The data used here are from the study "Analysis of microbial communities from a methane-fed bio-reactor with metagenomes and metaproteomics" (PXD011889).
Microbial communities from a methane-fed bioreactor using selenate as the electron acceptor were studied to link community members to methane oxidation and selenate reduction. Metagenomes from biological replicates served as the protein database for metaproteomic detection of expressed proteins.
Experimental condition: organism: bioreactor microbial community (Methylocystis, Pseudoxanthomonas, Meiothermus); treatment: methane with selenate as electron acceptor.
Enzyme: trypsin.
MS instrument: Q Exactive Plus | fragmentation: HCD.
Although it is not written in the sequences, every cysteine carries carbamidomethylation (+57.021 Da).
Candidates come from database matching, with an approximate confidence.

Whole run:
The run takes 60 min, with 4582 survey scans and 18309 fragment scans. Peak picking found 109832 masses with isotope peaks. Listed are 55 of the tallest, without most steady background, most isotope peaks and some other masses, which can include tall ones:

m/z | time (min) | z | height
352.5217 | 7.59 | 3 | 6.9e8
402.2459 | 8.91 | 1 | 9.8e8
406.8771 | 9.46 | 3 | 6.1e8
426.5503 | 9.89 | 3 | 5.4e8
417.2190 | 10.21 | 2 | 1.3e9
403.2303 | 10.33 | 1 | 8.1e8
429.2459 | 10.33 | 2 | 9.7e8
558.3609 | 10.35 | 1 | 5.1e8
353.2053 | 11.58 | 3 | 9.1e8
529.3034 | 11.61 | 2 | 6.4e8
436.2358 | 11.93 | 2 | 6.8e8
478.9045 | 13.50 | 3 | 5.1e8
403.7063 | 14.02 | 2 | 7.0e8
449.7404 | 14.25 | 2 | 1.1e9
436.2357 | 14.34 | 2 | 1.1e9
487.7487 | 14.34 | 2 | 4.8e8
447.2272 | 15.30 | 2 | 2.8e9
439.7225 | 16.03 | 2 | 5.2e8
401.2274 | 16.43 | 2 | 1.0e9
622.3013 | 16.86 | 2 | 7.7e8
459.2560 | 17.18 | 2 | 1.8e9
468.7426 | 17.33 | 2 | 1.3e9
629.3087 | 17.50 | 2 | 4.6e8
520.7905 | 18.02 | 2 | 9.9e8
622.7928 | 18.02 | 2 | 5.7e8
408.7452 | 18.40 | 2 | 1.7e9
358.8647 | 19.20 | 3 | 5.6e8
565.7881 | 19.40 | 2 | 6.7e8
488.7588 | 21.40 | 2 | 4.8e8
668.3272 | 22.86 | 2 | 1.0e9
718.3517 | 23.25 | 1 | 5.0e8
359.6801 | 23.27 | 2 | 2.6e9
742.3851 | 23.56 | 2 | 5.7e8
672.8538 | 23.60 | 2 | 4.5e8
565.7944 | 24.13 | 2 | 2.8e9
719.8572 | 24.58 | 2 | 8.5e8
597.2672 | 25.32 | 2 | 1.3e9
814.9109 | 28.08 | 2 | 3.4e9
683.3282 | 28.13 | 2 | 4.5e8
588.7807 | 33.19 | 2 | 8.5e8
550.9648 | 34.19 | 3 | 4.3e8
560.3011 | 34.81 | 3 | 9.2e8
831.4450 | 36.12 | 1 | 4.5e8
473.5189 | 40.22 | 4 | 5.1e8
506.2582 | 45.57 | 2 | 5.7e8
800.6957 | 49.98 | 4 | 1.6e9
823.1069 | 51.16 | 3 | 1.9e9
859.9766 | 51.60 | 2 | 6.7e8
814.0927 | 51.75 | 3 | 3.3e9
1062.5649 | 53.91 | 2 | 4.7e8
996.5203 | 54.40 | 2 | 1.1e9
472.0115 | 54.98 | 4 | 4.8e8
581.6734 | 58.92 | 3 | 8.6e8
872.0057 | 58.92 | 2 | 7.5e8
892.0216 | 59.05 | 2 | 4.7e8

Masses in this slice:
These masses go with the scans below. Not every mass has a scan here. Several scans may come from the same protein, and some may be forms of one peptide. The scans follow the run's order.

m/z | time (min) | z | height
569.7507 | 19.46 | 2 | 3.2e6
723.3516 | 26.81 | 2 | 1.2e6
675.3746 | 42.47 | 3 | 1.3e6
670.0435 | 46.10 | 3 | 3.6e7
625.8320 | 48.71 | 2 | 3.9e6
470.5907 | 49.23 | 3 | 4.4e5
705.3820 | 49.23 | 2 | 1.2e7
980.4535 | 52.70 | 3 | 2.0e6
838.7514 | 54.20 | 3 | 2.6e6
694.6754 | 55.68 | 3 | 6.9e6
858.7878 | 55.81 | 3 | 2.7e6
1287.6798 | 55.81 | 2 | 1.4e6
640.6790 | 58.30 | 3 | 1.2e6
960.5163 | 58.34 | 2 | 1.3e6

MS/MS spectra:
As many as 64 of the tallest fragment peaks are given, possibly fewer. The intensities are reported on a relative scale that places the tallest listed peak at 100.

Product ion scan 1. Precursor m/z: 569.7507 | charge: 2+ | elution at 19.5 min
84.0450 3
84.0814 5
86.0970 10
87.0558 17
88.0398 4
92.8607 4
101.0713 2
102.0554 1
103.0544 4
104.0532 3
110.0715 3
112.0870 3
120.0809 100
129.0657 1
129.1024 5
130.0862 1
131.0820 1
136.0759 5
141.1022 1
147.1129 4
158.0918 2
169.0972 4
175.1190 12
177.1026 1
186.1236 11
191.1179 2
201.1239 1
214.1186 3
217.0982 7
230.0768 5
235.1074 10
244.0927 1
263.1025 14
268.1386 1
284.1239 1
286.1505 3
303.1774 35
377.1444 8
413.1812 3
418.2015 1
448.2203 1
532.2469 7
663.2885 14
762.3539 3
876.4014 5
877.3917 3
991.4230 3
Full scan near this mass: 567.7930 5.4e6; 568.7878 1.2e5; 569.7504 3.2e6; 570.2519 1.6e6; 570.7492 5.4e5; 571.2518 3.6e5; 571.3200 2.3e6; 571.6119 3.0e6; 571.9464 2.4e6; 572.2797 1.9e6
Candidate: FDNVMNDQR (99%)
Annotated peaks: y1 +R 175.1190, y2 +Q 303.1774, y3 +D 418.2015, y4 +N 532.2469, y5 +M 663.2885, y6 +V 762.3539, y7 +N 876.4014, y8 +D 991.4230, b2 +FD 263.1025, b3 +N 377.1444, y1-NH3 158.0918, y2-NH3 286.1505, a2 235.1074, internal-NV-CO 186.1236, internal-NV 214.1186, internal-DN 230.0768, internal-DQ 244.0927, imm(Q-NH3) 84.0450, imm(N) 87.0558, imm(D) 88.0398, imm(Q) 101.0713, imm(M) 104.0532, imm(R-NH3) 112.0870, imm(F) 120.0809

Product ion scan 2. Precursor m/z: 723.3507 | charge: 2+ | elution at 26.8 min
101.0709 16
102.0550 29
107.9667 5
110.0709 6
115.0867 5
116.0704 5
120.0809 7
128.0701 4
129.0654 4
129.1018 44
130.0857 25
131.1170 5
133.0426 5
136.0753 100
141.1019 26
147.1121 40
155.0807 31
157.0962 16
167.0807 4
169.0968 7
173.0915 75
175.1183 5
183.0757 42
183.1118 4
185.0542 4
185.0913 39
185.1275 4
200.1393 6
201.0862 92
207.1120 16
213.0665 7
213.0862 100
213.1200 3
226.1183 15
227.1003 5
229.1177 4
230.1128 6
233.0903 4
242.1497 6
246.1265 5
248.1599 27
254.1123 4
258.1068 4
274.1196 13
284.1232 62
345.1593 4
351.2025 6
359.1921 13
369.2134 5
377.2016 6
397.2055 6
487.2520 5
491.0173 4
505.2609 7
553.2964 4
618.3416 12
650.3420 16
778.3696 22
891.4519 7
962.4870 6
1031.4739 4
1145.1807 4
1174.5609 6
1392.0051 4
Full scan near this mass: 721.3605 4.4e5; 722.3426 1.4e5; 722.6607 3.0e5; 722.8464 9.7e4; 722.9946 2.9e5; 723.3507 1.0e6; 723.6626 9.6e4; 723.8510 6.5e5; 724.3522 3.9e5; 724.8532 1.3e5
Candidate: EAAPDALCLQETK (99%)
Annotated peaks: y1 +K 147.1121, y2 +T 248.1599, y3 +E 377.2016, y4 +Q 505.2609, y5 +L 618.3416, y6 +C 778.3696, y7 +L 891.4519, y8 +A 962.4870, y10 +PD 1174.5609, b2 +EA 201.0862, y1-H2O 129.1018, y1-NH3 130.0857, y3-H2O 359.1921, y4-H2O 487.2520, b2-H2O 183.0757, b3-H2O 254.1123, a1 102.0550, a2 173.0915, internal-APD 284.1232, internal-ALC 345.1593, internal-PDAL 397.2055, imm(Q) 101.0709, imm(C(cam)) 133.0426

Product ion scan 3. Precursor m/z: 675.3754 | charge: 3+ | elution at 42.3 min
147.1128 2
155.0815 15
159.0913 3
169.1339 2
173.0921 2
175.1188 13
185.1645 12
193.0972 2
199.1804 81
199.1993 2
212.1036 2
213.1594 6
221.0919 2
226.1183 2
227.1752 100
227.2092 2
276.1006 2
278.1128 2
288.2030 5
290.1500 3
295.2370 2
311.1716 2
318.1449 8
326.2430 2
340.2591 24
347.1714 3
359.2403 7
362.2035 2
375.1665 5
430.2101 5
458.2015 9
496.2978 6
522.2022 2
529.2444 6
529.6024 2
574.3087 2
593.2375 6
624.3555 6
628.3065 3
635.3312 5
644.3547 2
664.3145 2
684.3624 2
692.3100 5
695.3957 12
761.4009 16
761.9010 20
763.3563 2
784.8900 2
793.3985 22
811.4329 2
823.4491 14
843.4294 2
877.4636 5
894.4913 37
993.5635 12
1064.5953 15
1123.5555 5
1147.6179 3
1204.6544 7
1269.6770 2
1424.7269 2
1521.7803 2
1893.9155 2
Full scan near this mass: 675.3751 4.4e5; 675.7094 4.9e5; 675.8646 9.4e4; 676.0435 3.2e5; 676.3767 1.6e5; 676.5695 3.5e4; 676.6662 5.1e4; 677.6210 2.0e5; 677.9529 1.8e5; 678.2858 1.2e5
Candidate: IIIVPGYGM(+15.99)AVAQAQHALR (90%); IIIVP(+15.99)GYGMAVAQAQHALR (5%)
The peaks do not settle the modification site.
Annotated peaks for the leading candidate: y1 +R 175.1188, y2 +L 288.2030, y3 +A 359.2403, y4 +H 496.2978, y5 +Q 624.3555, y6 +A 695.3957, y7 +Q 823.4491, y8 +A 894.4913, y9 +V 993.5635, y10 +A 1064.5953, y15^2 793.3985, b2 +II 227.1752, b3 +I 340.2591, y8-NH3 877.4636, y12-CH4SO 1204.6544, y15-CH4SO^2 761.4009, y15-NH3^2 784.8900, a2 199.1804, internal-PG 155.0815, internal-IV-CO 185.1645, internal-GY-CO 193.0972, internal-IV 213.1594, internal-GY 221.0919, internal-GM(+15.99)A 276.1006, internal-GYG 278.1128, internal-PGY 318.1449, internal-IIV 326.2430, internal-PGYG 375.1665, internal-PGYGM(+15.99) 522.2022, internal-PGYGM(+15.99)A 593.2375, y15-CH4SO^2 isotope 761.9010

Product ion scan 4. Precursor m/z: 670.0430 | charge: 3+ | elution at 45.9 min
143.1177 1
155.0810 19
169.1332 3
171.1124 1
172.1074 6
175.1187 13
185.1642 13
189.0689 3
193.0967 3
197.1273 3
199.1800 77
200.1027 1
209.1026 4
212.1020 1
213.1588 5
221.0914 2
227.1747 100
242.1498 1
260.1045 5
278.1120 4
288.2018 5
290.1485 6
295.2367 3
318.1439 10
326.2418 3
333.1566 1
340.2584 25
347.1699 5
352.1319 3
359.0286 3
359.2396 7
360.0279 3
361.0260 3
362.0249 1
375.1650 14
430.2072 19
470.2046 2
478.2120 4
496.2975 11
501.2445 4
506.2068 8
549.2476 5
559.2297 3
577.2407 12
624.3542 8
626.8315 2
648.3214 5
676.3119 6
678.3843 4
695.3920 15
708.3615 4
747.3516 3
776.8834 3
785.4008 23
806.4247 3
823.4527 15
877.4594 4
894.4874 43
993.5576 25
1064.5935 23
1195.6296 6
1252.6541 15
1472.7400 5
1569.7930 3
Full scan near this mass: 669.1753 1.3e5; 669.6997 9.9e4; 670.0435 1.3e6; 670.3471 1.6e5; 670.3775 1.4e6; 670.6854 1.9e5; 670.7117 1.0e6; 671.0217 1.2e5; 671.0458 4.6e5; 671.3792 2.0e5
Relative to scan 3, this peptide measures about 16.00 Da lighter. The peaks in common include that scan's y3, y4, y5, y6, y7, y8, y9 and y10. Shifted by that mass, divided by the ion's charge: that scan's y15^2 to 785.4008.
Candidate: IIIVPGYGMAVAQAQHALR (99%)
Annotated peaks: y1 +R 175.1187, y2 +L 288.2018, y3 +A 359.2396, y4 +H 496.2975, y5 +Q 624.3542, y6 +A 695.3920, y7 +Q 823.4527, y8 +A 894.4874, y9 +V 993.5576, y10 +A 1064.5935, y11 +M 1195.6296, y12 +G 1252.6541, y12^2 626.8315, y13^2 +Y 708.3615, y14 +G 1472.7400, y15 +P 1569.7930, y15^2 785.4008, b2 +II 227.1747, b3 +I 340.2584, y7-NH3 806.4247, y8-NH3 877.4594, y15-NH3^2 776.8834, a2 199.1800, internal-AV-CO 143.1177, internal-PG 155.0810, internal-VP-CO 169.1332, internal-AV 171.1124, internal-AQ-CO 172.1074, internal-IV-CO 185.1642, internal-GM 189.0689, internal-GY-CO 193.0967, internal-VP 197.1273, internal-AQ 200.1027, internal-HA 209.1026, internal-IV 213.1588, internal-GY 221.0914, internal-AVA 242.1498, internal-GMA 260.1045, internal-GYG 278.1120, internal-PGY 318.1439, internal-IIV 326.2418, internal-YGM 352.1319, internal-PGYG 375.1650, internal-PGYGM 506.2068, internal-PGYGMA 577.2407

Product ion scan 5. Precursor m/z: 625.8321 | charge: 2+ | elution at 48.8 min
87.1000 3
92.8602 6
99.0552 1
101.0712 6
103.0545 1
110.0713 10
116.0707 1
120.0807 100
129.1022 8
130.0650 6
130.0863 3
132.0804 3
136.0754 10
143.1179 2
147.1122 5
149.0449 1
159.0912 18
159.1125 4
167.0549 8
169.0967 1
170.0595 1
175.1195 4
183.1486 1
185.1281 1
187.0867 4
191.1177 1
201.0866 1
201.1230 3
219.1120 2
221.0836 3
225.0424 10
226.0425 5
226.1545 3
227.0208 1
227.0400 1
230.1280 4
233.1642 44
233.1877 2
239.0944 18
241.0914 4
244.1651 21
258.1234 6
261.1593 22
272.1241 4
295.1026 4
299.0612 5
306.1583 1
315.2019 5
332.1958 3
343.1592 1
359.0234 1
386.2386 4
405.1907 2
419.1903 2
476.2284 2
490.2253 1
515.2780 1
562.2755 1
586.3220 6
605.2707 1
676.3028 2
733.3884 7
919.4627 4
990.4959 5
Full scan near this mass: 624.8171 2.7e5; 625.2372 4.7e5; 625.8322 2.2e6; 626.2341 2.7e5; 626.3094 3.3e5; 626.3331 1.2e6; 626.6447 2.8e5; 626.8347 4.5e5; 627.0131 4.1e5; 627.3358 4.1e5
Candidate: FLAWFAQ(+0.98)AAPK (99%)
Annotated peaks: y1 +K 147.1122, y2 +P 244.1651, y3 +A 315.2019, y4 +A 386.2386, y5 +Q(+0.98) 515.2780, y6 +A 586.3220, y7 +F 733.3884, y8 +W 919.4627, y9 +A 990.4959, b2 +FL 261.1593, b3 +A 332.1958, y1-H2O 129.1022, y1-NH3 130.0863, y2-H2O 226.1545, a2 233.1642, internal-AP 169.0967, internal-LA 185.1281, internal-FA-CO 191.1177, internal-AQ(+0.98) 201.0866, internal-FA 219.1120, internal-AW-CO 230.1280, internal-AW 258.1234, internal-AQ(+0.98)A 272.1241, internal-AQ(+0.98)AA 343.1592, internal-AWF 405.1907, internal-FAQ(+0.98)A 419.1903, internal-AWFA 476.2284, imm(F) 120.0807, imm(W) 159.0912

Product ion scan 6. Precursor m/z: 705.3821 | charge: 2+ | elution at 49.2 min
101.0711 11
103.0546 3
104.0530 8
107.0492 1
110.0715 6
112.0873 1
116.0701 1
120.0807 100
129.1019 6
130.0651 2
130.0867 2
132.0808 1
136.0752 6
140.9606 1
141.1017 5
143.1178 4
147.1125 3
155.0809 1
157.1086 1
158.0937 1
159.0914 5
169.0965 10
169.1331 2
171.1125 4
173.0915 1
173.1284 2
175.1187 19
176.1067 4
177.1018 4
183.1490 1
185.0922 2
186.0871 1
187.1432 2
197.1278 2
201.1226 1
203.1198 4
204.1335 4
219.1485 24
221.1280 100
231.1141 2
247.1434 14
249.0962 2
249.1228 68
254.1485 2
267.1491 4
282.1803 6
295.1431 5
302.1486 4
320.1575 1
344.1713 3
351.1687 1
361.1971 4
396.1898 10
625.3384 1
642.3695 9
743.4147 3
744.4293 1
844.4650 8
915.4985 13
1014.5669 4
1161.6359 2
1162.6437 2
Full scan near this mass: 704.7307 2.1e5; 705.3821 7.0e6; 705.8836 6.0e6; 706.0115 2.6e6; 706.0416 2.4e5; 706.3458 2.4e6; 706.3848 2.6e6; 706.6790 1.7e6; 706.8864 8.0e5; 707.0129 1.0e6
Candidate: TFFVATTPALWR (99%)
Annotated peaks: y1 +R 175.1187, y2 +W 361.1971, y5 +PAL 642.3695, y6 +T 743.4147, y7 +T 844.4650, y8 +A 915.4985, y9 +V 1014.5669, y10 +F 1161.6359, b2 +TF 249.1228, b3 +F 396.1898, y1-H2O 157.1086, y1-NH3 158.0937, y2-NH3 344.1713, y5-NH3 625.3384, b2-H2O 231.1141, a2 221.1280, internal-PA-CO 141.1017, internal-VA-CO 143.1178, internal-AT-H2O 155.0809, internal-PA 169.0965, internal-VA 171.1125, internal-AT 173.0915, internal-FV-CO 219.1485, internal-FV 247.1434, internal-FF-CO 267.1491, internal-PAL 282.1803, internal-FF 295.1431, imm(R-NH3) 112.0873, imm(F) 120.0807, imm(W) 159.0914, y10 isotope 1162.6437

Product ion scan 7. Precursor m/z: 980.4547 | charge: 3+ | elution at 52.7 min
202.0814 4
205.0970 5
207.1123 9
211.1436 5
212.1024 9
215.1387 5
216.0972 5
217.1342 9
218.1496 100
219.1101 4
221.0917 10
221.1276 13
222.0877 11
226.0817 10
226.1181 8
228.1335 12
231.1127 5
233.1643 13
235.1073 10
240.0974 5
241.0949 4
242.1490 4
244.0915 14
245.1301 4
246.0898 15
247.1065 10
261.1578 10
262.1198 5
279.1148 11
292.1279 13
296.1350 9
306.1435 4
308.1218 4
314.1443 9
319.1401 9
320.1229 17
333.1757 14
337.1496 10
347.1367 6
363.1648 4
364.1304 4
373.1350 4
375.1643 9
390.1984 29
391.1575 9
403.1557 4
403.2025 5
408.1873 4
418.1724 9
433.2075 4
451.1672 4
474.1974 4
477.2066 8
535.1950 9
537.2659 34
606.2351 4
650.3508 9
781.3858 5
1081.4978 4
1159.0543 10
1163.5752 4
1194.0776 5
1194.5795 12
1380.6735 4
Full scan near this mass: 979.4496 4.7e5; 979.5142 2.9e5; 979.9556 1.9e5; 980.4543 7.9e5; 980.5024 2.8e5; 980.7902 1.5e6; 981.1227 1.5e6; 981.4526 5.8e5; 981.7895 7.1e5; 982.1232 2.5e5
Candidate: GMGSGYAGVENELFFRPNTMMLFGDAK (90%)
Annotated peaks: y2 +AK 218.1496, y3 +D 333.1757, y4 +G 390.1984, y5 +F 537.2659, y6 +L 650.3508, y7 +M 781.3858, y12 1380.6735, y21^2 1194.0776, b3 +GMG 246.0898, b6-H2O 535.1950, b7-H2O 606.2351, internal-GSG 202.0814, internal-AGV 228.1335, internal-GDA 244.0915, internal-GYA 292.1279, internal-SGY 308.1218, internal-FGD 320.1229, internal-NTM 347.1367, internal-ENE 373.1350, internal-FGDA 391.1575, internal-LFGD 433.2075, y21^2 isotope 1194.5795

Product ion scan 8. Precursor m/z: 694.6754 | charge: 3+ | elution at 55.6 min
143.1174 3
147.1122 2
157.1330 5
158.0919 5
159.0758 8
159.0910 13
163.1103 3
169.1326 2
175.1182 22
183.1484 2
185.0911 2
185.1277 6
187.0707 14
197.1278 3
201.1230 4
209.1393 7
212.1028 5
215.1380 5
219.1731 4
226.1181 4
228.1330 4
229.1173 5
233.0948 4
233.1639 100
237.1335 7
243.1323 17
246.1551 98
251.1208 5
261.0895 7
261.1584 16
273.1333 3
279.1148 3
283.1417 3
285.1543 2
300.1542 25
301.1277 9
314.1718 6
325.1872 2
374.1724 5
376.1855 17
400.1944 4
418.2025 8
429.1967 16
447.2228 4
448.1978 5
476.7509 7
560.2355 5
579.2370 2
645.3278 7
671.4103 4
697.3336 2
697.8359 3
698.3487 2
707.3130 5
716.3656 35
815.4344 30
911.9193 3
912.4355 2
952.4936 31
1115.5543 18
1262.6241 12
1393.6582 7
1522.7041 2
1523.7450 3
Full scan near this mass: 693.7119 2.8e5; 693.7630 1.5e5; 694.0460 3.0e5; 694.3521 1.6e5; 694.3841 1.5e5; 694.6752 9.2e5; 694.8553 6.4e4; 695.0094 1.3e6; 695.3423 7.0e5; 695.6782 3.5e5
Candidate: FIDALEMFYHVANIGDAR (99%)
Annotated peaks: y1 +R 175.1182, y2 +A 246.1551, y4 +GD 418.2025, y6 +NI 645.3278, y7 +A 716.3656, y8 +V 815.4344, y9 +H 952.4936, y9^2 476.7509, y10 +Y 1115.5543, y11 +F 1262.6241, y12 +M 1393.6582, y12^2 697.3336, y13 +E 1522.7041, b2 +FI 261.1584, b3 +D 376.1855, b4 +A 447.2228, y1-NH3 158.0919, y4-H2O 400.1944, y7-H2O 698.3487, a2 233.1639, internal-AL-CO 157.1330, internal-DA-CO 159.0758, internal-AL 185.1277, internal-DA 187.0707, internal-ID-CO 201.1230, internal-HV-CO 209.1393, internal-LE-CO 215.1380, internal-NI 228.1330, internal-ID 229.1173, internal-EM-CO 233.0948, internal-HV 237.1335, internal-LE 243.1323, internal-MF-CO 251.1208, internal-EM 261.0895, internal-YH-CO 273.1333, internal-MF 279.1148, internal-VAN 285.1543, internal-IDA 300.1542, internal-YH 301.1277, internal-ALE 314.1718, internal-LEM 374.1724, internal-DALE 429.1967, internal-FYH 448.1978, internal-MFYH 579.2370, y12^2 isotope 697.8359

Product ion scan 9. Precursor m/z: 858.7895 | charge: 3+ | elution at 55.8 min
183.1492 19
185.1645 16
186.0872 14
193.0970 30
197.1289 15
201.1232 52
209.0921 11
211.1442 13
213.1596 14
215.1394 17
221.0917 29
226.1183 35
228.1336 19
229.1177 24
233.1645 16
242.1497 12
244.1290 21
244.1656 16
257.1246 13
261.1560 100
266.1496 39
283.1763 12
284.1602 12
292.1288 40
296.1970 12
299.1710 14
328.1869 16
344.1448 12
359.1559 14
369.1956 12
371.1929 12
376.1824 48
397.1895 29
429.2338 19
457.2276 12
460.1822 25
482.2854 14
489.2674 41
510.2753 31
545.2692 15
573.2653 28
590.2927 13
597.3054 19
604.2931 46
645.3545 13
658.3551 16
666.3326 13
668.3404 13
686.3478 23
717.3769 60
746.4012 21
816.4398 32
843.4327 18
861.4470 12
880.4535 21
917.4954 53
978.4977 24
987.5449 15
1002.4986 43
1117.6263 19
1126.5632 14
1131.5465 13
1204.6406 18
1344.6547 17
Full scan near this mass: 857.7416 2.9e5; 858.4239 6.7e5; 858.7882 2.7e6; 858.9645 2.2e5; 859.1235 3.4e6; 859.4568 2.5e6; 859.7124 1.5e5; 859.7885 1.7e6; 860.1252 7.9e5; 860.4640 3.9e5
Candidate: GYAANLLGTPPAMLSSLTVIDIDNK (99%)
Annotated peaks: y2 +NK 261.1560, y3 +D 376.1824, y4 +I 489.2674, y5 +D 604.2931, y6 +I 717.3769, y7 +V 816.4398, y8 +T 917.4954, y11 +SSL 1204.6406, b2 +GY 221.0917, b3 +A 292.1288, b6 +ANL 590.2927, b9 +LGT 861.4470, y2-NH3 244.1290, y3-NH3 359.1559, b5-NH3 460.1822, b6-NH3 573.2653, b7-NH3 686.3478, b9-H2O 843.4327, a2 193.0970, internal-VI-CO 185.1645, internal-AN 186.0872, internal-LT-H2O 197.1289, internal-LS 201.1232, internal-VI 213.1596, internal-LT 215.1394, internal-NL 228.1336, internal-ID 229.1177, internal-AAN 257.1246, internal-PPA 266.1496, internal-ANL 299.1710, internal-VID 328.1869, internal-DID 344.1448, internal-PPAM 397.1895, internal-TVID 429.2338, internal-IDID 457.2276, internal-PPAML 510.2753, internal-PPAMLS 597.3054

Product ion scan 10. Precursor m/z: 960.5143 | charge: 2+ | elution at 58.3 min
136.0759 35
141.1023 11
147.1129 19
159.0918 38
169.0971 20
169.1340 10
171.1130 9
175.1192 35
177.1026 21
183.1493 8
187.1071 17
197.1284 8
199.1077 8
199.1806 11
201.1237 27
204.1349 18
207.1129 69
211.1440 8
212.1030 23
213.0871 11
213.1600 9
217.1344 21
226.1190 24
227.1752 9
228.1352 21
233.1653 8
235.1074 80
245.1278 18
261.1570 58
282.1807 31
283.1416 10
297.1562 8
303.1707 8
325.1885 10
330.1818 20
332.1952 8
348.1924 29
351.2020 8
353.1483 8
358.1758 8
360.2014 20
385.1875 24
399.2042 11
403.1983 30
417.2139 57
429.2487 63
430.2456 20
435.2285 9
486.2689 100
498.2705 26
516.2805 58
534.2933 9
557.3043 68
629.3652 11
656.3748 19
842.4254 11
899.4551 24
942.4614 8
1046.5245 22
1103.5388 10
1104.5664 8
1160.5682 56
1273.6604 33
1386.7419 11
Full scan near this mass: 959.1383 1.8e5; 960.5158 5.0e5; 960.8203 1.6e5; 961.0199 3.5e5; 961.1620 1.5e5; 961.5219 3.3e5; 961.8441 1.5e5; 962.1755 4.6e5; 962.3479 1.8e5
Candidate: SFISVILGGFGGEVAGPAGGK (99%)
Annotated peaks: y1 +K 147.1129, y2 +G 204.1349, y3 +G 261.1570, y4 +A 332.1952, y5 +P 429.2487, y6 +G 486.2689, y7 +A 557.3043, y8 +V 656.3748, y10 +GE 842.4254, y11 +G 899.4551, y12 +F 1046.5245, y13 +G 1103.5388, y14 +G 1160.5682, y15 +L 1273.6604, y16 +I 1386.7419, b2 +SF 235.1074, b3 +I 348.1924, b4 +S 435.2285, b5 +V 534.2933, y2-NH3 187.1071, b3-H2O 330.1818, b4-H2O 417.2139, b5-H2O 516.2805, b6-H2O 629.3652, a2 207.1129, internal-PA-CO 141.1023, internal-PA 169.0971, internal-LG 171.1130, internal-IL-CO 199.1806, internal-IS 201.1237, internal-VI 213.1600, internal-AGP 226.1190, internal-IL 227.1752, internal-LGG 228.1352, internal-GPAG 283.1416, internal-AGPA 297.1562, internal-VAGP 325.1885

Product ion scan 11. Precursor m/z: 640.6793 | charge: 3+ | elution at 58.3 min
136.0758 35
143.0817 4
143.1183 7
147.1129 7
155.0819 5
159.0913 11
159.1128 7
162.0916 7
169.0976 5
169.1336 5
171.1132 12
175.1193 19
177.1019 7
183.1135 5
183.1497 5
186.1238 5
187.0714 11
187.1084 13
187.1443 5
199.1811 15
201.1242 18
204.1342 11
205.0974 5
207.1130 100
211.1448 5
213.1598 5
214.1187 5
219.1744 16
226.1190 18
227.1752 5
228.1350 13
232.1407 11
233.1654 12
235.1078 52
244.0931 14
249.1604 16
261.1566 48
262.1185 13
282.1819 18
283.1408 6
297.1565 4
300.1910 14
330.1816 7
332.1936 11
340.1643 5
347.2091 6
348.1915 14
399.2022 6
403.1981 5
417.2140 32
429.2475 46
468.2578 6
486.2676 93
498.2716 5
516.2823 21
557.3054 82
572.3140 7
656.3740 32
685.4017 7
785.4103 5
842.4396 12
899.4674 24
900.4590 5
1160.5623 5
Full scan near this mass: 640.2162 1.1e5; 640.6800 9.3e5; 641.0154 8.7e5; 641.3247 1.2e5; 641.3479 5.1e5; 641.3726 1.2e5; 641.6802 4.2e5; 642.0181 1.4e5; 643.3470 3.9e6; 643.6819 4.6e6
The same neutral mass as scan 10, in a different charge state and at about the same time. Shared peaks include that scan's y4, y5, y6, y7, y8, y10, y11 and y14.
Candidate: SFISVILGGFGGEVAGPAGGK (99%)
Annotated peaks: y1 +K 147.1129, y2 +G 204.1342, y3 +G 261.1566, y4 +A 332.1936, y5 +P 429.2475, y6 +G 486.2676, y7 +A 557.3054, y8 +V 656.3740, y9 +E 785.4103, y10 +G 842.4396, y11 +G 899.4674, y14 +GGF 1160.5623, b2 +SF 235.1078, b3 +I 348.1915, y2-H2O 186.1238, y2-NH3 187.1084, b3-H2O 330.1816, b4-H2O 417.2140, b5-H2O 516.2823, a2 207.1130, internal-LG-CO 143.1183, internal-GP 155.0819, internal-PA 169.0976, internal-LG 171.1132, internal-GF-CO 177.1019, internal-IS-H2O 183.1135, internal-GE 187.0714, internal-IL-CO 199.1811, internal-IS 201.1242, internal-GF 205.0974, internal-VI 213.1598, internal-AGP 226.1190, internal-IL 227.1752, internal-LGG 228.1350, internal-GGE 244.0931, internal-GGF 262.1185, internal-ISV-H2O 282.1819, internal-GPAG 283.1408, internal-AGPA 297.1565, internal-ISV 300.1910

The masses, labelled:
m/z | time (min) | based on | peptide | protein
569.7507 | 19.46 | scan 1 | FDNVMNDQR | secA
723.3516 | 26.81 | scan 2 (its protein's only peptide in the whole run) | EAAPDALCLQETK | xth (rests on one peptide)
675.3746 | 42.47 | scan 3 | IIIVPGYGM(+15.99)AVAQAQHALR (site uncertain) | NAD(P) transhydrogenase subunit beta (A0ABX6EJF4)
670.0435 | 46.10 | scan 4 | IIIVPGYGMAVAQAQHALR | NAD(P) transhydrogenase subunit beta (A0ABX6EJF4)
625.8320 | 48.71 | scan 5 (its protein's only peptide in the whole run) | FLAWFAQ(+0.98)AAPK | Aminopeptidase (A0A9W6GRV4) (rests on one peptide)
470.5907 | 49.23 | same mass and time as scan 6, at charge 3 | TFFVATTPALWR | Copper oxidase (A0A3G8MDN6)
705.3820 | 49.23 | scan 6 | TFFVATTPALWR | Copper oxidase (A0A3G8MDN6)
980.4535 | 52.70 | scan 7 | GMGSGYAGVENELFFRPNTMMLFGDAK | NAD(P) transhydrogenase subunit beta (A0ABX6EJF4)
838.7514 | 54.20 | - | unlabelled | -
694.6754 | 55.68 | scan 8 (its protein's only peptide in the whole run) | FIDALEMFYHVANIGDAR | O-acetylhomoserine aminocarboxypropyltransferase (A0A9W6LT84) (rests on one peptide)
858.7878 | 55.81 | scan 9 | GYAANLLGTPPAMLSSLTVIDIDNK | Copper oxidase (A0A3G8MDN6)
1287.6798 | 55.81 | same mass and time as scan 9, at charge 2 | GYAANLLGTPPAMLSSLTVIDIDNK | Copper oxidase (A0A3G8MDN6)
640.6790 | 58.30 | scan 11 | SFISVILGGFGGEVAGPAGGK | NAD(P) transhydrogenase subunit beta (A0ABX6EJF4)
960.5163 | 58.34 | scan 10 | SFISVILGGFGGEVAGPAGGK | NAD(P) transhydrogenase subunit beta (A0ABX6EJF4)

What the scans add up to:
- Scans 3, 4, 7, 10 and 11: 3 peptides of NAD(P) transhydrogenase subunit beta (F7D13_11045, A0ABX6EJF4, Methylocystis rosea). These scans cover residues 267-287, 310-328 and 427-453 of its 465 residues.
- Scans 6 and 9: 2 peptides of Copper oxidase (EHO51_20020, A0A3G8MDN6, Methylocystis rosea). These scans cover residues 172-183 and 412-436 of its 607 residues.